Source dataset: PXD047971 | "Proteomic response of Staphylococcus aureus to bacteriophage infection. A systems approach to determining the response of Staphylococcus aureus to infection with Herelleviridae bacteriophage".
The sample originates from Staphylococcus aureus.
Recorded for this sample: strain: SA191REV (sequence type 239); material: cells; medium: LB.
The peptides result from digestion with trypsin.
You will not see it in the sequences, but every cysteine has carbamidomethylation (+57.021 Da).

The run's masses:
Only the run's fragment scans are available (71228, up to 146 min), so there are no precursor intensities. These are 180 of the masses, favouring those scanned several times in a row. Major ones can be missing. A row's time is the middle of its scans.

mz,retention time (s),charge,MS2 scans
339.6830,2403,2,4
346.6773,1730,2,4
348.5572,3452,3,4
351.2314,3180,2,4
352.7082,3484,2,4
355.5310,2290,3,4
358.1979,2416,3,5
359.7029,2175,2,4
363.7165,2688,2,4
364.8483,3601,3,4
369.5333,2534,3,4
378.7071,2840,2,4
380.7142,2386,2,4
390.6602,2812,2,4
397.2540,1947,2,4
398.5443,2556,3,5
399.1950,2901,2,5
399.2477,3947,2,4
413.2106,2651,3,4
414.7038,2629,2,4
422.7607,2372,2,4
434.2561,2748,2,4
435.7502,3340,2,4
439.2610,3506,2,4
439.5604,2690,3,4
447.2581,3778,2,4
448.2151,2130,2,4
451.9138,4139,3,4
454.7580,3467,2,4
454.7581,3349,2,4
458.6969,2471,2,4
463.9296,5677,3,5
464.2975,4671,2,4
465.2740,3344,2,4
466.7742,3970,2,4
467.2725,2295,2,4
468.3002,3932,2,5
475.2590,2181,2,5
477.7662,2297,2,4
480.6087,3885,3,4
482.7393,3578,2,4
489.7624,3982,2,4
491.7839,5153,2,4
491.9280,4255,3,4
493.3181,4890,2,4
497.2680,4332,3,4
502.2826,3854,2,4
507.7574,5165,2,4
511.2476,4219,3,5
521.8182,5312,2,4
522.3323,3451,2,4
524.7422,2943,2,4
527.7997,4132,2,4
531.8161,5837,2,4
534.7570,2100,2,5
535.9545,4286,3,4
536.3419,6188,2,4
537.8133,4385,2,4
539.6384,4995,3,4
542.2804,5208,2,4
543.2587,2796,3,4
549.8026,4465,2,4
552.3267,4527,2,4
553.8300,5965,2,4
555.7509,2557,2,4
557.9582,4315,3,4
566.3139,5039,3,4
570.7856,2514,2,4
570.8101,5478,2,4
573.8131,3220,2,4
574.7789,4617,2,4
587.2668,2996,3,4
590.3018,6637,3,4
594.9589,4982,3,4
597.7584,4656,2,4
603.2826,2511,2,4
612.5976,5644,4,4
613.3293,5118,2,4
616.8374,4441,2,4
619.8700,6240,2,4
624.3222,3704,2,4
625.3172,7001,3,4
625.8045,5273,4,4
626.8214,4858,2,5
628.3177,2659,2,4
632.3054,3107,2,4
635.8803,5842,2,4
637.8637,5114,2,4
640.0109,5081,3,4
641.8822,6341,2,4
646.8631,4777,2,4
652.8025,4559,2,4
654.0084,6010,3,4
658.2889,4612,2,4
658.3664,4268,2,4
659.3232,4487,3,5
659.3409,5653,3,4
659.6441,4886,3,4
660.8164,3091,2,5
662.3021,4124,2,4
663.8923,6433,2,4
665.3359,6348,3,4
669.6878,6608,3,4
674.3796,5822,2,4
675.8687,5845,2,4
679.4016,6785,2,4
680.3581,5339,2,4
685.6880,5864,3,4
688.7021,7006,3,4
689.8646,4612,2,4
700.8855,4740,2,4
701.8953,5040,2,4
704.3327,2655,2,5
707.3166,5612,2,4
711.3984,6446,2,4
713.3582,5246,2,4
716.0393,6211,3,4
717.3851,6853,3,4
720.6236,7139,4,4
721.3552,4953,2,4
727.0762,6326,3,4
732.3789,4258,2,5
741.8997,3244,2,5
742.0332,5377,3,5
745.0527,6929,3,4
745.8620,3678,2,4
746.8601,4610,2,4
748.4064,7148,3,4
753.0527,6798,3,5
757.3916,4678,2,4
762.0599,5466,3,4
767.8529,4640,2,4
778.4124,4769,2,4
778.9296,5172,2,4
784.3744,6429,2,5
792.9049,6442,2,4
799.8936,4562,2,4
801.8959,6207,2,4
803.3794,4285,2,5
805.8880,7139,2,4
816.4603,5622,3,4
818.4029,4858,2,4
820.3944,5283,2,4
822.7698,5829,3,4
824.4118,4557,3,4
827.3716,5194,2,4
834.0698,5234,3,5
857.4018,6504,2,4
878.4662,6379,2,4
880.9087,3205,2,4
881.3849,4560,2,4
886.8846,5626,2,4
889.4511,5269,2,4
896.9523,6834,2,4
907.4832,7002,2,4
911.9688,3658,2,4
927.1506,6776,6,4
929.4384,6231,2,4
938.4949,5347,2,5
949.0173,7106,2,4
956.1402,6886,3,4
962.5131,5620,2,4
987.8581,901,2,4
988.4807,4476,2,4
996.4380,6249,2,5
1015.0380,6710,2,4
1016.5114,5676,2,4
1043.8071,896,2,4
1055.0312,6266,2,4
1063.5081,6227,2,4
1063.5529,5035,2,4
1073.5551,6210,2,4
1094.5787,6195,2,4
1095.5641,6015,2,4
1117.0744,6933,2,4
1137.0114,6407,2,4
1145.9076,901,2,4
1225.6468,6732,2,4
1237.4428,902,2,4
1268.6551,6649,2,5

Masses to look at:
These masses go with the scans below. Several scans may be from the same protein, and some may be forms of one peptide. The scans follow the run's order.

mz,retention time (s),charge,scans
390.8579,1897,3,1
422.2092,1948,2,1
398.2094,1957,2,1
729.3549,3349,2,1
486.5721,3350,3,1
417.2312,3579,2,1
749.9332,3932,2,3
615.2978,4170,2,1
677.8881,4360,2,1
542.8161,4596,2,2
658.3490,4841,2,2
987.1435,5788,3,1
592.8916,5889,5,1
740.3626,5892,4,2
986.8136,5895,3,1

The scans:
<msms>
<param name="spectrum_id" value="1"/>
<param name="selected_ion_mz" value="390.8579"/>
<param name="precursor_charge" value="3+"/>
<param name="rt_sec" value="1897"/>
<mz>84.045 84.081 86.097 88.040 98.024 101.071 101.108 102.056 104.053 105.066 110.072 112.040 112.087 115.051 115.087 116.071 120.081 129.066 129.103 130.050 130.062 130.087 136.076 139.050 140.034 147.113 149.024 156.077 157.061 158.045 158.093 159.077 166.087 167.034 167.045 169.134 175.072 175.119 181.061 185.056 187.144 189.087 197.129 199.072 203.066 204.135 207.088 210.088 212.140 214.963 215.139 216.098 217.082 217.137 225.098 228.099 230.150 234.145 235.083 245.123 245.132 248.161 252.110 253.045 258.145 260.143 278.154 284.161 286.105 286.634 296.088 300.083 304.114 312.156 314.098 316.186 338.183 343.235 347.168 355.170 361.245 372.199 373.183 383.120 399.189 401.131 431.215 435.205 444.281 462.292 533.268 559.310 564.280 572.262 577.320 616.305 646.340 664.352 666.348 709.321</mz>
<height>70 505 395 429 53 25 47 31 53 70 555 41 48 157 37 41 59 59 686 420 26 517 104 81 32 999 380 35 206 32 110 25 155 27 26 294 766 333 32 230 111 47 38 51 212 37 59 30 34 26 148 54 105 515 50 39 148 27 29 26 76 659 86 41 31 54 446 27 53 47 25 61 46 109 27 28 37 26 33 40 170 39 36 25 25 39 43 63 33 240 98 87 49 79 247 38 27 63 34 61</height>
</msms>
Proposed peptide: HNPIHHMER (confidence 0.90)
From: GTP pyrophosphokinase (QU38_16625, A0AA40JKP3)
Labelled peaks:
| m/z | ion |
|---|---|
| 110.072 | immonium H |
| 86.097 | immonium L/I |
| 175.119 | y1 |
| 158.093 | y1-NH3 |
| 252.110 | b2 |
| 572.262 | y4 |
| 84.045 | immonium E-H2O |
| 435.205 | y3 |
| 709.321 | y5 |
| 104.053 | immonium M |
| 112.087 | immonium R-NH3 |
| 286.634 | y4^2+ |
| 102.056 | immonium E |
| 235.083 | b2-NH3 |

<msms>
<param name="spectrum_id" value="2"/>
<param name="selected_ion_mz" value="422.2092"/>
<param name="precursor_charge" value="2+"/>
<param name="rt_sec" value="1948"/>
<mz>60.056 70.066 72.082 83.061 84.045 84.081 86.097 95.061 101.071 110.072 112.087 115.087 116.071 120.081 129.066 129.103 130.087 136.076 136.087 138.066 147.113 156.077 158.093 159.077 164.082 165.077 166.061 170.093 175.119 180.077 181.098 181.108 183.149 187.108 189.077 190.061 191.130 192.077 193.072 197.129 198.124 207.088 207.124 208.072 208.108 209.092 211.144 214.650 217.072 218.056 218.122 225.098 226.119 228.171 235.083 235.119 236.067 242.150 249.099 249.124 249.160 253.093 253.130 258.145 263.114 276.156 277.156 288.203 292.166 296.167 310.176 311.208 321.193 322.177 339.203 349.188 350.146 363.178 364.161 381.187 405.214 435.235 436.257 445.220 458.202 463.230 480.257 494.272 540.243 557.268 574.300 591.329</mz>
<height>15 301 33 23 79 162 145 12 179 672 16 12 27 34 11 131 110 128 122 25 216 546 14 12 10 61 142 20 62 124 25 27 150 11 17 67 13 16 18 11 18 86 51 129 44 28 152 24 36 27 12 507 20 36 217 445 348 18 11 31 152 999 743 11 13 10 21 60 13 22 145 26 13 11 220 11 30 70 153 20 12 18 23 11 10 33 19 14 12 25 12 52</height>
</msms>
Proposed peptide: DHPLQPH (confidence 0.95)
From: Peptide deformylase (def, P68826) (or a close relative)
Labelled peaks:
| m/z | ion |
|---|---|
| 253.093 | b2 |
| 253.130 | y2 |
| 110.072 | immonium H |
| 156.077 | y1 |
| 225.098 | a2 |
| 235.119 | y2-H2O |
| 70.066 | immonium P |
| 339.203 | internal PLQ |
| 235.083 | b2-H2O |
| 101.071 | immonium Q |
| 364.161 | y3-NH3 |
| 211.144 | internal PL |
| 183.149 | internal PL-CO |
| 86.097 | immonium L/I |
| 84.045 | immonium Q-NH3 |
| 363.178 | y3-H2O |
| 591.329 | y5 |
| 463.230 | b4 |
| 350.146 | b3 |
| 138.066 | y1-H2O |
| 436.257 | internal PLQP |
| 296.167 | y5^2+ |
| 381.187 | y3 |
| 226.119 | internal QP |
| 435.235 | a4 |
| 242.150 | internal LQ |
| 198.124 | internal QP-CO |
| 494.272 | y4 |
| 574.300 | y5-NH3 |
| 445.220 | b4-H2O |

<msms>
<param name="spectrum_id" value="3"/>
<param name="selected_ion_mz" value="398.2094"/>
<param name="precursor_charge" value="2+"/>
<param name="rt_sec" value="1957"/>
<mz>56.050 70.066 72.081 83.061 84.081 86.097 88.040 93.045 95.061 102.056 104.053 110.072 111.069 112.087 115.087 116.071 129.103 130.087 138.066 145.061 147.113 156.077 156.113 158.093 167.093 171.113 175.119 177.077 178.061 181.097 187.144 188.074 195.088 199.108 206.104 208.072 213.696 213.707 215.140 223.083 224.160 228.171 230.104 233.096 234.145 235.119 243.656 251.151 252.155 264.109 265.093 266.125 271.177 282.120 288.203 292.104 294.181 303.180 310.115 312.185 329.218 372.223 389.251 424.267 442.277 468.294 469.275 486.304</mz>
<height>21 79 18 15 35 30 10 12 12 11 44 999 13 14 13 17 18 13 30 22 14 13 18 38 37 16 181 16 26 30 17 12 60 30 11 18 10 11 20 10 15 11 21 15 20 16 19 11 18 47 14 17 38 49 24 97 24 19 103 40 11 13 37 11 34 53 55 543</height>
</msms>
Proposed peptide: DGHPTLR (confidence 0.95)
From: Peptide deformylase (def, P68826)
Labelled peaks:
| m/z | ion |
|---|---|
| 110.072 | immonium H |
| 486.304 | y4 |
| 175.119 | y1 |
| 310.115 | b3 |
| 292.104 | b3-H2O |
| 70.066 | immonium P |
| 195.088 | internal GH |
| 469.275 | y4-NH3 |
| 468.294 | y4-H2O |
| 282.120 | a3 |
| 312.185 | y5^2+ |
| 271.177 | y2-NH3 |
| 158.093 | y1-NH3 |
| 389.251 | y3 |
| 167.093 | internal GH-CO |
| 181.097 | internal PT-H2O |
| 199.108 | internal PT |
| 86.097 | immonium L/I |
| 288.203 | y2 |
| 145.061 | a2 |
| 215.140 | internal TL |
| 303.180 | y5-H2O^2+ |
| 243.656 | y4^2+ |
| 187.144 | internal TL-CO |
| 235.119 | internal HP |
| 171.113 | internal PT-CO |
| 112.087 | immonium R-NH3 |
| 372.223 | y3-NH3 |
| 88.040 | a1 |

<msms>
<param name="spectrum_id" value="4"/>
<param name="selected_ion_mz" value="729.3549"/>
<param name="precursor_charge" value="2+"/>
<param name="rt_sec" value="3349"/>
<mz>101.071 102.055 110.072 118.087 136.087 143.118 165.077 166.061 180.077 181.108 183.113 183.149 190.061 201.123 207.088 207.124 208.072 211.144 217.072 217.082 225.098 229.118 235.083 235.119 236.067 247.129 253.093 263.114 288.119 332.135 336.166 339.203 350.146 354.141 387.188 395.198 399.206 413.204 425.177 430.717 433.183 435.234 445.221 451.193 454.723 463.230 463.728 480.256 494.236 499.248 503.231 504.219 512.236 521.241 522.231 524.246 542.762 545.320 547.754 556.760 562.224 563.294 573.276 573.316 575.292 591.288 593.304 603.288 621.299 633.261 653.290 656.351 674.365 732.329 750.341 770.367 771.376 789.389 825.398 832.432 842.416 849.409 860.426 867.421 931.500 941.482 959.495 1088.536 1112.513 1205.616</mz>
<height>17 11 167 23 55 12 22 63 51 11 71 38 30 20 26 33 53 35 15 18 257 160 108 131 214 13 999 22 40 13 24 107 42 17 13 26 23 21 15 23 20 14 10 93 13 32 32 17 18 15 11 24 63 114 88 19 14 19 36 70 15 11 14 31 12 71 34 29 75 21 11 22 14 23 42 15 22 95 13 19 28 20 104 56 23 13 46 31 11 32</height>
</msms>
Against scan 2, this peptide measures about 614.29 Da heavier. The peaks in common include scan 2's b2, b3 and b4. Moved by the same mass: scan 2's y1 to 770.367 (y7 here), y2 to 867.421 (y8 here), y5 to 1205.616 (y11 here).
Proposed peptide: DHPLQPHTDAVEV (confidence 0.99)
From: Peptide deformylase (def, P68826) (or a close relative)
Labelled peaks:
| m/z | ion |
|---|---|
| 253.093 | b2 |
| 225.098 | a2 |
| 110.072 | immonium H |
| 229.118 | y2-H2O |
| 235.119 | internal HP |
| 521.241 | b9^2+ |
| 235.083 | b2-H2O |
| 339.203 | internal PLQ |
| 451.193 | internal PHTD |
| 522.231 | internal PHTDA |
| 621.299 | internal PHTDAV |
| 591.288 | b5 |
| 556.760 | b10^2+ |
| 512.236 | b9-H2O^2+ |
| 867.421 | y8 |
| 350.146 | b3 |
| 288.119 | internal TDA |
| 183.149 | internal PL-CO |
| 547.754 | b10-H2O^2+ |
| 211.144 | internal PL |
| 207.124 | internal HP-CO |
| 1205.616 | y11 |
| 463.728 | b8^2+ |
| 463.230 | b4 |
| 573.316 | internal PLQPH |
| 336.166 | internal PHT |
| 118.087 | y1 |
| 413.204 | b7^2+ |
| 849.409 | y8-H2O |
| 217.082 | internal TD |
| 354.141 | internal HTD |
| 101.071 | immonium Q |
| 770.367 | y7 |
| 425.177 | internal HTDA |
| 435.234 | a4 |
| 674.365 | internal PLQPHT |
| 573.276 | b5-H2O |
| 332.135 | b3-H2O |
| 247.129 | y2 |
| 454.723 | b8-H2O^2+ |
| 825.398 | b7 |
| 387.188 | internal TDAV |
| 563.294 | a5 |
| 1112.513 | b10 |
| 102.055 | immonium E |
| 445.221 | b4-H2O |

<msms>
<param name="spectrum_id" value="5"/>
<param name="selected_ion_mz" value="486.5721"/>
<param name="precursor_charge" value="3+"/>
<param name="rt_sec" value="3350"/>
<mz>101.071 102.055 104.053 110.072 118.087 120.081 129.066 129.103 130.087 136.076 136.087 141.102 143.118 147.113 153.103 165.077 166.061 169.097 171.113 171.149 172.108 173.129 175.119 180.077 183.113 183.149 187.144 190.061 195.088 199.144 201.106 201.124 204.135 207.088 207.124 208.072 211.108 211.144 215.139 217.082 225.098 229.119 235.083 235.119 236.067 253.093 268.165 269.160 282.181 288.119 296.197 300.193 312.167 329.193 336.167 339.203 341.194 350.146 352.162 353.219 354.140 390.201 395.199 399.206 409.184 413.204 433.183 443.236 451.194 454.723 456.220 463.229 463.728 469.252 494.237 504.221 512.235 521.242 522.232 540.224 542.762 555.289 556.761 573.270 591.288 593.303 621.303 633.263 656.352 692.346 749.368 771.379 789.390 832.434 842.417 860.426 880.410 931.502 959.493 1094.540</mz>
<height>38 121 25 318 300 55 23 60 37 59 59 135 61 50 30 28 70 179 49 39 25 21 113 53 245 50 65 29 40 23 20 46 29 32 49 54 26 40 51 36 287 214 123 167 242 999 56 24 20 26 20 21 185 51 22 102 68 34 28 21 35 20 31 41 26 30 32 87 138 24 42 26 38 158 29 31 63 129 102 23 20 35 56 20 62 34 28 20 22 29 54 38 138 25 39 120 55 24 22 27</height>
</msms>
Same neutral mass as scan 4, at another charge and at about the same time. The peaks in common include that scan's b3, b4, b5, b7^2+, b8^2+, b9^2+, b10^2+ and y1.
Proposed peptide: DHPLQPHTDAVEV (confidence 0.99)
From: Peptide deformylase (def, P68826) (or a close relative)
Labelled peaks:
| m/z | ion |
|---|---|
| 253.093 | b2 |
| 110.072 | immonium H |
| 118.087 | y1 |
| 225.098 | a2 |
| 229.119 | y2-H2O |
| 451.194 | internal PHTD |
| 521.242 | b9^2+ |
| 235.083 | b2-H2O |
| 102.055 | immonium E |
| 339.203 | internal PLQ |
| 522.232 | internal PHTDA |
| 512.235 | b9-H2O^2+ |
| 591.288 | b5 |
| 556.761 | b10^2+ |
| 101.071 | immonium Q |
| 463.728 | b8^2+ |
| 354.140 | internal HTD |
| 350.146 | b3 |
| 413.204 | b7^2+ |
| 621.303 | internal PHTDAV |
| 463.229 | b4 |
| 288.119 | internal TDA |
| 454.723 | b8-H2O^2+ |
| 336.167 | internal PHT |

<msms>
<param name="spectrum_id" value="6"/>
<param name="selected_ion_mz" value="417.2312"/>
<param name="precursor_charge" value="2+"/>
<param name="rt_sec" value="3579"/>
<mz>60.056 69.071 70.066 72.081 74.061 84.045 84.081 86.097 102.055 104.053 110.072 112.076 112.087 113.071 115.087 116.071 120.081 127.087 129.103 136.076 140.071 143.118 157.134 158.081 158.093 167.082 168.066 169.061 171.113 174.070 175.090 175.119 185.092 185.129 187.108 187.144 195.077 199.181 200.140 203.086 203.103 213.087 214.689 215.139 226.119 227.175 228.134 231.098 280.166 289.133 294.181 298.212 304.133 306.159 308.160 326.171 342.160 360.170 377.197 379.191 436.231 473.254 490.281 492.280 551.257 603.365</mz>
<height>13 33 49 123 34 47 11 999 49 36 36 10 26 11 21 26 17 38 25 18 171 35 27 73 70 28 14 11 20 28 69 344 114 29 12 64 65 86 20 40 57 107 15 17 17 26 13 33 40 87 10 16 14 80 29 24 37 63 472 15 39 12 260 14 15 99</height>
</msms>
Proposed peptide: ETLIAMR (confidence 0.98)
From: Peptide deformylase (def, P68826)
Labelled peaks:
| m/z | ion |
|---|---|
| 86.097 | immonium L/I |
| 377.197 | y3 |
| 175.119 | y1 |
| 490.281 | y4 |
| 213.087 | b2-H2O |
| 603.365 | y5 |
| 289.133 | y2-NH3 |
| 199.181 | internal LI-CO |
| 306.159 | y2 |
| 158.093 | y1-NH3 |
| 175.090 | internal AM-CO |
| 187.144 | internal TL-CO |
| 360.170 | y3-NH3 |
| 203.103 | a2 |
| 102.055 | a1 |
| 84.045 | immonium E-H2O |
| 203.086 | internal AM |
| 104.053 | immonium M |
| 74.061 | immonium T |
| 231.098 | b2 |
| 185.129 | internal IA |
| 157.134 | internal IA-CO |
| 227.175 | internal LI |
| 112.087 | immonium R-NH3 |
| 326.171 | b3-H2O |
| 215.139 | internal TL |
| 298.212 | internal LIA |
| 473.254 | y4-NH3 |

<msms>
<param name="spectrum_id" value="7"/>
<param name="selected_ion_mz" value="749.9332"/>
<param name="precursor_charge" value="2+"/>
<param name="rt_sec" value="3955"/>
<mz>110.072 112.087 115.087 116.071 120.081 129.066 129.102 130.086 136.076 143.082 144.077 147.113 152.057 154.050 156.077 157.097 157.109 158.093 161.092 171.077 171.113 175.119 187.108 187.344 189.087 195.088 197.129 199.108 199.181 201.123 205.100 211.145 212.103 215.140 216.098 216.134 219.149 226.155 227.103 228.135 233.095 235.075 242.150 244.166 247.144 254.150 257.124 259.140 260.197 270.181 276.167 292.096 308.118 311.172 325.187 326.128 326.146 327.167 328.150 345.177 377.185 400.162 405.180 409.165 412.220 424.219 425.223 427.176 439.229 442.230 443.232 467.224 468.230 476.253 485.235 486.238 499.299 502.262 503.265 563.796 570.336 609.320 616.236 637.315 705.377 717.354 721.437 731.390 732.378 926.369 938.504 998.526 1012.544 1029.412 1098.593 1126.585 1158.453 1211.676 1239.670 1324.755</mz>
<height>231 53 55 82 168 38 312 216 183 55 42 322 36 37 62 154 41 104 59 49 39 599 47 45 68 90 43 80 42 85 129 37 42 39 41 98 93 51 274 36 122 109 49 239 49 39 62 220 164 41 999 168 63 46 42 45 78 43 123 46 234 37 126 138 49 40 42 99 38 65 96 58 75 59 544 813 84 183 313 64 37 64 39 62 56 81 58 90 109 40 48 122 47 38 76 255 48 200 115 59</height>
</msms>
Proposed peptide: no peptide assigned

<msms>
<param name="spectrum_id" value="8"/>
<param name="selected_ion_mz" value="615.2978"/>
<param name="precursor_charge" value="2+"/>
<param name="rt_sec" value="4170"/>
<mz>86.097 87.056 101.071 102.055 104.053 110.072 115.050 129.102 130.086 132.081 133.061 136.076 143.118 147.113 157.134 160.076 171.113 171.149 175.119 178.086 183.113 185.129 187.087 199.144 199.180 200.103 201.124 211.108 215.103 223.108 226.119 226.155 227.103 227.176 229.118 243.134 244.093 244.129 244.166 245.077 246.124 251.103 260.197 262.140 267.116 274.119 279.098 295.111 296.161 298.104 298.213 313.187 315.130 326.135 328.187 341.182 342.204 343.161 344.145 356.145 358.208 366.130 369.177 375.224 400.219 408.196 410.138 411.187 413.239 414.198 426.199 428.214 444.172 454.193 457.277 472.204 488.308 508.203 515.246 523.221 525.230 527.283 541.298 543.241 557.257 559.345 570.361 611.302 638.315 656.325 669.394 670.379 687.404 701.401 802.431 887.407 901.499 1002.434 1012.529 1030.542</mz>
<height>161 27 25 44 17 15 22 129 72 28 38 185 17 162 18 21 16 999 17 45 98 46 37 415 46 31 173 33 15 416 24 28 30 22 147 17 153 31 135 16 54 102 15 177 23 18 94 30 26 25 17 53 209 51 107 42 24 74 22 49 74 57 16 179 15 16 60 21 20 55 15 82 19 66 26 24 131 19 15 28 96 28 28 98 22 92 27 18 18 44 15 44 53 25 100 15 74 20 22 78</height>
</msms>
Proposed peptide: SYDYMLVNPK (confidence 0.99)
From: Peptide deformylase (def, P68826)
Labelled peaks:
| m/z | ion |
|---|---|
| 223.108 | a2 |
| 136.076 | immonium Y |
| 147.113 | y1 |
| 86.097 | immonium L/I |
| 244.166 | y2 |
| 129.102 | y1-H2O |
| 251.103 | b2 |
| 358.208 | y3 |
| 130.086 | y1-NH3 |
| 410.138 | internal DYM |
| 366.130 | b3 |
| 341.182 | y3-NH3 |
| 226.155 | y2-H2O |
| 523.221 | internal DYML |
| 87.056 | immonium N |
| 570.361 | y5 |
| 457.277 | y4 |
| 701.401 | y6 |
| 104.053 | immonium M |
| 408.196 | internal YML |
Probably mixed in: VVEVDQALLDK/2 at m/z 614.84, with b2 199.144, y2 262.140, b3 328.187, y3 375.224, y4 488.308, y5 559.345, y6 687.404, y7 802.431, y8 901.499, y9 1030.542

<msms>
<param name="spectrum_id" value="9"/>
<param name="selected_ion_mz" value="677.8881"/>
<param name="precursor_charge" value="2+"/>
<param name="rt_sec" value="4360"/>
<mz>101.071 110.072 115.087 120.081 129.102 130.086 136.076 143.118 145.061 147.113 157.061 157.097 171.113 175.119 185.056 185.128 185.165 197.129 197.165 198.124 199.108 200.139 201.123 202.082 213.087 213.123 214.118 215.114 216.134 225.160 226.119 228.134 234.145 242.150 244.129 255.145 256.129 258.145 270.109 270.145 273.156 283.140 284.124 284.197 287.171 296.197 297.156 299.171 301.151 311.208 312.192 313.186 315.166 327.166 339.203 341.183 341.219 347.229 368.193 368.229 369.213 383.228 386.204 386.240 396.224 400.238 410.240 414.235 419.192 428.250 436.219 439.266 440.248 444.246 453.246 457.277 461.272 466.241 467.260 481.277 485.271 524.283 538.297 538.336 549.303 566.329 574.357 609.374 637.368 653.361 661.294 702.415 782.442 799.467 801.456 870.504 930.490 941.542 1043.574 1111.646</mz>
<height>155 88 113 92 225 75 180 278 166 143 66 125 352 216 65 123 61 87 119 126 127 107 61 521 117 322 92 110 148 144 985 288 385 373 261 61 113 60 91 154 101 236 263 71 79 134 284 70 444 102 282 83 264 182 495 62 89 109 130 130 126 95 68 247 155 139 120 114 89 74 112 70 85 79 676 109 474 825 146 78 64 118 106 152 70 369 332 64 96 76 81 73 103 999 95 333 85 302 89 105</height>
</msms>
Proposed peptide: SGVGLAAPQINISK (confidence 0.99)
From: Peptide deformylase (def, P68826)
Labelled peaks:
| m/z | ion |
|---|---|
| 799.467 | y7 |
| 226.119 | b3-H2O |
| 453.246 | internal PQIN |
| 339.203 | internal PQI |
| 461.272 | y4 |
| 301.151 | b4 |
| 234.145 | y2 |
| 242.150 | internal GLA |
| 566.329 | internal PQINI |
| 870.504 | y8 |
| 574.357 | y5 |
| 941.542 | y9 |
| 297.156 | internal APQ |
| 315.166 | internal NIS |
| 244.129 | b3 |
| 386.240 | a5 |
| 283.140 | b4-H2O |
| 129.102 | y1-H2O |
| 145.061 | b2 |
| 101.071 | immonium Q |
| 396.224 | b5-H2O |
| 216.134 | a3 |
| 467.260 | b6-H2O |
| 147.113 | y1 |
| 400.238 | y7^2+ |
| 368.193 | internal AAPQ |
| 410.240 | internal APQI |
| 414.235 | b5 |
| 347.229 | y3 |
| 457.277 | a6 |
| 538.297 | b7-H2O |
| 1111.646 | y11 |
| 782.442 | y7-NH3 |
| 273.156 | a4 |
| 214.118 | internal GVG |
| 341.219 | internal INI |
| 313.186 | internal GLAA |
| 444.246 | y4-NH3 |
| 653.361 | b8 |
| 130.086 | y1-NH3 |
| 428.250 | internal INIS |
| 702.415 | y6 |
| 485.271 | b6 |

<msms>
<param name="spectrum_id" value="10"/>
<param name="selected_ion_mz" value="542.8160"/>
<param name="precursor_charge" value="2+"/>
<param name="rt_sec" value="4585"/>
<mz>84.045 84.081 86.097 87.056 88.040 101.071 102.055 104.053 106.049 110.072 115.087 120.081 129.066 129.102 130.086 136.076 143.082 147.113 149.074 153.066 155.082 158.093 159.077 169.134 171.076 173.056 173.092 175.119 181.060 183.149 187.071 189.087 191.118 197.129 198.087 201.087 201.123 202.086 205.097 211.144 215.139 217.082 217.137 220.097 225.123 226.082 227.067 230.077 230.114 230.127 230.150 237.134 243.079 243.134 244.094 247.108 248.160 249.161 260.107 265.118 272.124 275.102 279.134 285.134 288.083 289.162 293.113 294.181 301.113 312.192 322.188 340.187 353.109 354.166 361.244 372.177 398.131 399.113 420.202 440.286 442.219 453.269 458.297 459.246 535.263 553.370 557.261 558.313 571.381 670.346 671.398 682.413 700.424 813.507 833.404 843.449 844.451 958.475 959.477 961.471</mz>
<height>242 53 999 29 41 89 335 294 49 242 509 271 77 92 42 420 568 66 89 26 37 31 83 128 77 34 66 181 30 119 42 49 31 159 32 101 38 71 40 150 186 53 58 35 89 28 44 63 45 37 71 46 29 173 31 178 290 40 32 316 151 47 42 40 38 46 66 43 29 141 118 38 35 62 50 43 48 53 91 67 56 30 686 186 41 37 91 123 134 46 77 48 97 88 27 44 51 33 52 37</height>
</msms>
Proposed peptide: AAELELPLTK (confidence 0.99)
From: Peptide deformylase (def, P68826)
Labelled peaks:
| m/z | ion |
|---|---|
| 86.097 | immonium L/I |
| 458.297 | y4 |
| 143.082 | b2 |
| 115.087 | a2 |
| 102.055 | immonium E |
| 248.160 | y2 |
| 84.045 | immonium E-H2O |
| 272.124 | b3 |
| 312.192 | internal PLT |
| 571.381 | y5 |
| 700.424 | y6 |
| 129.102 | y1-H2O |
| 813.507 | y7 |
| 230.150 | y2-H2O |
| 440.286 | y4-H2O |
| 147.113 | y1 |
| 354.166 | internal ELE-H2O |
| 84.081 | immonium K-NH3 |
| 361.244 | y3 |
| 682.413 | y6-H2O |
| 294.181 | internal PLT-H2O |
| 372.177 | internal ELE |
| 130.086 | y1-NH3 |
| 340.187 | internal ELP |
| 553.370 | y5-H2O |
| 453.269 | internal LELP |
Probably mixed in: EYIMQDGDIVHFR/3 at m/z 541.59, with y1 175.119, b2 293.113, y2 322.188, y3 459.246, y4 558.313, y5 671.398, y7 843.449, y8 958.475

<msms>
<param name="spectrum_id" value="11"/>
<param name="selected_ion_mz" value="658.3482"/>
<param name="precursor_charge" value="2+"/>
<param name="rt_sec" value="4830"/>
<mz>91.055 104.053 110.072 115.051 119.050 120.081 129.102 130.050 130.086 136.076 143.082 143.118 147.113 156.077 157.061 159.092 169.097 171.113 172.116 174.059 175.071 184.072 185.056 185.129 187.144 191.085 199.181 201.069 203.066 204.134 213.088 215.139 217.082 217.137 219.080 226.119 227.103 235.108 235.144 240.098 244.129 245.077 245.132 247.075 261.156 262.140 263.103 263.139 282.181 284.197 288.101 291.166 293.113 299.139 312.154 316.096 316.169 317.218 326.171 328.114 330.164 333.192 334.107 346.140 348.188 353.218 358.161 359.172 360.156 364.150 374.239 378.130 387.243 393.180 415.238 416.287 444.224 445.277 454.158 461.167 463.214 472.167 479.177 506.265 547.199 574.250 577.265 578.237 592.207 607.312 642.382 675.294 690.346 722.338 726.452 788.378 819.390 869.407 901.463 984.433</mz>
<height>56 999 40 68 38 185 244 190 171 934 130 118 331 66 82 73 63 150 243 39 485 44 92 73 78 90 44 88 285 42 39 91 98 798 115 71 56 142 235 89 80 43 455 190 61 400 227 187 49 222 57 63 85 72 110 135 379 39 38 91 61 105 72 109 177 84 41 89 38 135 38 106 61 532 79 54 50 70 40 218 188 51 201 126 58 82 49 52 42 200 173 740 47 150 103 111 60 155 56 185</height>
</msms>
Proposed peptide: MIAVLIPDDGSGK (confidence 0.99)
From: Peptide deformylase (def, P68826)
Labelled peaks:
| m/z | ion |
|---|---|
| 104.053 | immonium M |
| 217.137 | a2 |
| 675.294 | y7 |
| 245.132 | b2 |
| 316.169 | b3 |
| 147.113 | y1 |
| 129.102 | y1-H2O |
| 284.197 | internal IAV |
| 463.214 | y5 |
| 348.188 | y4 |
| 130.086 | y1-NH3 |
| 788.378 | y8 |
| 328.114 | internal PDD |
| 415.238 | b4 |
| 291.166 | y3 |
| 387.243 | a4 |
| 901.463 | y9 |
| 578.237 | y6 |
| 472.167 | internal PDDGS |
| 204.134 | y2 |
| 326.171 | internal IPD |

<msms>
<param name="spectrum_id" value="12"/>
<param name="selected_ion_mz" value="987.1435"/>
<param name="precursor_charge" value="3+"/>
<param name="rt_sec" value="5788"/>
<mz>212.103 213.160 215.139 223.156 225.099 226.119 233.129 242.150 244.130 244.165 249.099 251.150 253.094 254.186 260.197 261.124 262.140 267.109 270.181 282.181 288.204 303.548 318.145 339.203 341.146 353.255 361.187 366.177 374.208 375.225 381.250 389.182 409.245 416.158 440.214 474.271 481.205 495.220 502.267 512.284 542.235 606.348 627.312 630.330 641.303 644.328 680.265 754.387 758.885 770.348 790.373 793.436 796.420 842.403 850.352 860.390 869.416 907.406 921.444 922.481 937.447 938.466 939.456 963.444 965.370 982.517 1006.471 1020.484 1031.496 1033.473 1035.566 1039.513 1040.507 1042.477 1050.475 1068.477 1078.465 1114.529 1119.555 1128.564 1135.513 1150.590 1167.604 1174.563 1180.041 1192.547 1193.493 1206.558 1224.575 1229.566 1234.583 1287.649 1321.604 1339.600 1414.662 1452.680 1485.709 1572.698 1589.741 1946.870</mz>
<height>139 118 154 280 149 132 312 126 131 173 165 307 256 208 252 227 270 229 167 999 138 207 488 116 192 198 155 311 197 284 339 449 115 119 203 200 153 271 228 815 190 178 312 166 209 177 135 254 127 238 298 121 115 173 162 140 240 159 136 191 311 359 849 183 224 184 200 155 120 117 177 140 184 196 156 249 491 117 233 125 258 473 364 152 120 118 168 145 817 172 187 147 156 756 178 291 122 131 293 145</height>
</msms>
Proposed peptide: GYPAIVFQHEIDHLN(+0.98)GVMFYDHIDK (confidence 0.99)
From: Peptide deformylase (def, P68826)
Labelled peaks:
| m/z | ion |
|---|---|
| 282.181 | internal PAI |
| 1224.575 | y10 |
| 512.284 | y4 |
| 1339.600 | y11 |
| 318.145 | b3 |
| 389.182 | b4 |
| 381.250 | internal PAIV |
| 627.312 | y5 |
| 366.177 | internal IDH |
| 937.447 | y7 |
| 790.373 | y6 |
| 1589.741 | y13 |
| 1452.680 | y12 |
| 375.225 | y3 |
| 495.220 | internal HEID |
| 262.140 | y2 |
| 1068.477 | y8 |
| 502.267 | b5 |
| 474.271 | a5 |
| 1042.477 | y17^2+ |
| 542.235 | internal FQHE |
| 1229.566 | y20^2+ |
| 1321.604 | y11-H2O |
| 1050.475 | y8-H2O |
| 361.187 | a4 |
| 481.205 | internal DHLN(+0.98) |
| 1206.558 | y10-H2O |
| 1572.698 | y13-NH3 |
| 244.130 | y2-H2O |
| 1180.041 | y19^2+ |
| 416.158 | internal YDH |
| 1033.473 | y17-H2O^2+ |

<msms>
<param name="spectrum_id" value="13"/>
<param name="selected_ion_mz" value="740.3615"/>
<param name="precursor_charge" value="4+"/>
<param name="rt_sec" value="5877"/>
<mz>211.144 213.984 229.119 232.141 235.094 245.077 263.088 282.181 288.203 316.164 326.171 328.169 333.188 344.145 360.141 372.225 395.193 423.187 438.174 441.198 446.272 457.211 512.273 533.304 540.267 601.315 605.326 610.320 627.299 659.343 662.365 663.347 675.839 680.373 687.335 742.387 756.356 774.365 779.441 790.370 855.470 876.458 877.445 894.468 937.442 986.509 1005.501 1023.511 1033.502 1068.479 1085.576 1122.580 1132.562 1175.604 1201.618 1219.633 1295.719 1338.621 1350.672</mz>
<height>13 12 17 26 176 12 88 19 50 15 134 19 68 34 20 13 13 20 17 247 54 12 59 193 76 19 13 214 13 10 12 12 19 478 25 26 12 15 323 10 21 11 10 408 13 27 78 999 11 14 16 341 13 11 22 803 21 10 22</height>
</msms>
Relative to scan 12, the neutral mass is about 0.99 Da lighter. Recurring here: scan 12's y4, y5, y6, y7 and y8. Moved by the same mass: that scan's y11 to 1338.621.
Proposed peptide: GYPAIVFQHEIDHLNGVMFYDHIDK (confidence 0.90)
From: Peptide deformylase (def, P68826)
Labelled peaks:
| m/z | ion |
|---|---|
| 512.273 | y4 |
| 1068.479 | y8 |
| 937.442 | y7 |
| 627.299 | y5 |
| 876.458 | b8 |
| 1338.621 | y11 |
| 790.370 | y6 |

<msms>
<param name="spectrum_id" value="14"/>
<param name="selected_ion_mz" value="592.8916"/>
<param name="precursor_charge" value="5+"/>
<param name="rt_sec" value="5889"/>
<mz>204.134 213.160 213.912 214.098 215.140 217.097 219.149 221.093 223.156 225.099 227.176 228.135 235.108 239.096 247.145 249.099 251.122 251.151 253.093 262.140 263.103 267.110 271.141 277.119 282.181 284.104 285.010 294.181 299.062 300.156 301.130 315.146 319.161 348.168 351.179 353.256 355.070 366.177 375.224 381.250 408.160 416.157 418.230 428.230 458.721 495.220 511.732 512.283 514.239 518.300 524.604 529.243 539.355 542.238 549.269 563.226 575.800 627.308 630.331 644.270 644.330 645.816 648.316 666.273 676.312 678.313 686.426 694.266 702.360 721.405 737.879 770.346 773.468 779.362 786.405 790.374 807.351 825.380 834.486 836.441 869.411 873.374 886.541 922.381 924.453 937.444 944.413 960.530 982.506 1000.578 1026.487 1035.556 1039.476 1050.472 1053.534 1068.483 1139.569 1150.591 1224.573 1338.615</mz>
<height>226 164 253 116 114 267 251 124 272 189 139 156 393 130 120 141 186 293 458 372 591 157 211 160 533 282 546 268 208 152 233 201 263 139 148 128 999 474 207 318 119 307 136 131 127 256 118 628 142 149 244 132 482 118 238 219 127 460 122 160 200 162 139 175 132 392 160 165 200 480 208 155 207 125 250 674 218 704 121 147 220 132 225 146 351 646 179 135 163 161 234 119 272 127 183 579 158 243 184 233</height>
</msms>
Proposed peptide: GYPAIVFQHEIDHLNGVMFYDHIDK with an M+2 precursor (confidence 0.85)
From: Peptide deformylase (def, P68826)
Labelled peaks:
| m/z | ion |
|---|---|
| 790.374 | y6 |
| 937.444 | y7 |
| 512.283 | y4 |
| 1068.483 | y8 |
| 627.308 | y5 |
| 262.140 | y2 |
| 1338.615 | y11 |
| 375.224 | y3 |
| 1224.573 | y10 |
| 1050.472 | y8-H2O |
| 221.093 | b2 |

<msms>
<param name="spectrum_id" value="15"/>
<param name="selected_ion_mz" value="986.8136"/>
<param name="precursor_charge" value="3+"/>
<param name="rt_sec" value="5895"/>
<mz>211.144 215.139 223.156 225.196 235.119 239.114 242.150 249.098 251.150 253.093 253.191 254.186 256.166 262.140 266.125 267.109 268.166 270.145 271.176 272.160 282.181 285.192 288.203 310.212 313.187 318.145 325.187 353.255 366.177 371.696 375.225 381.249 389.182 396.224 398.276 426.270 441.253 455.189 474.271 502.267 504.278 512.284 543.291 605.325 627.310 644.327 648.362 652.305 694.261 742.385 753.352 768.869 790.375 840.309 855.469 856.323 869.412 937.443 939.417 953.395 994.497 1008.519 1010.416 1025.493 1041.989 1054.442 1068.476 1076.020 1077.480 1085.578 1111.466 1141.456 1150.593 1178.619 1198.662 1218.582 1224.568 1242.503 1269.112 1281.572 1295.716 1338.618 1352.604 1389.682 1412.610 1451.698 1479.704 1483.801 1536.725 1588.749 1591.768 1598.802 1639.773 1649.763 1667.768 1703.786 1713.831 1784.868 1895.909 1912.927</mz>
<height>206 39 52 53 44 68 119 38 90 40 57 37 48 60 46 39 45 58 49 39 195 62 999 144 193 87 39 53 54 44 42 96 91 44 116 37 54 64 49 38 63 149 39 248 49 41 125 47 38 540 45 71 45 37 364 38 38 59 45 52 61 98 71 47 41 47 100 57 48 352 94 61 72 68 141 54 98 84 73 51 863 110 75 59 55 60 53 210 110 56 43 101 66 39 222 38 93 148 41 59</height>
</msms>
The same neutral mass as scan 13, in a different charge state and at about the same time. Shared peaks include scan 13's y4, y5, y6, y7, y8 and y11.
Proposed peptide: GYPAIVFQHEIDHLNGVMFYDHIDK (confidence 0.90)
From: Peptide deformylase (def, P68826)
Labelled peaks:
| m/z | ion |
|---|---|
| 512.284 | y4 |
| 1338.618 | y11 |
| 1068.476 | y8 |
| 1224.568 | y10 |
| 389.182 | b4 |
| 318.145 | b3 |
| 262.140 | y2 |
| 1451.698 | y12 |
| 937.443 | y7 |
| 1076.020 | b19-H2O^2+ |
| 1588.749 | y13 |
| 474.271 | a5 |
| 627.310 | y5 |
| 790.375 | y6 |
| 375.225 | y3 |
| 1041.989 | y17^2+ |
| 1703.786 | y14 |
| 502.267 | b5 |

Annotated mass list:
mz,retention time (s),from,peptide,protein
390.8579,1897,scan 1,HNPIHHMER,GTP pyrophosphokinase (A0AA40JKP3)
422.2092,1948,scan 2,DHPLQPH,def (or a close relative)
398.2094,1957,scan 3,DGHPTLR,def
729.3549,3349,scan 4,DHPLQPHTDAVEV,def (or a close relative)
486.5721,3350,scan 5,DHPLQPHTDAVEV,def (or a close relative)
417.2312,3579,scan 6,ETLIAMR,def
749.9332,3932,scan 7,unlabelled,-
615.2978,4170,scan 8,SYDYMLVNPK,def
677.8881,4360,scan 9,SGVGLAAPQINISK,def
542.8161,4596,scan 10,AAELELPLTK,def
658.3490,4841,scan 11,MIAVLIPDDGSGK,def
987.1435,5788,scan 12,GYPAIVFQHEIDHLN(+0.98)GVMFYDHIDK,def
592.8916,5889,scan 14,GYPAIVFQHEIDHLNGVMFYDHIDK with an M+2 precursor,def
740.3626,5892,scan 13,GYPAIVFQHEIDHLNGVMFYDHIDK,def
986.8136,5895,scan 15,GYPAIVFQHEIDHLNGVMFYDHIDK,def

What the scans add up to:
- Scans 2, 3, 4, 5, 6, 8, 9, 10, 11, 12, 13, 14 and 15: 9 peptides of Peptide deformylase (def, P68826). These scans cover residues 10-16, 19-28, 32-38, 57-70, 72-94 and 146-183 of its 183 residues. 2 of the peptides could also come from a close relative.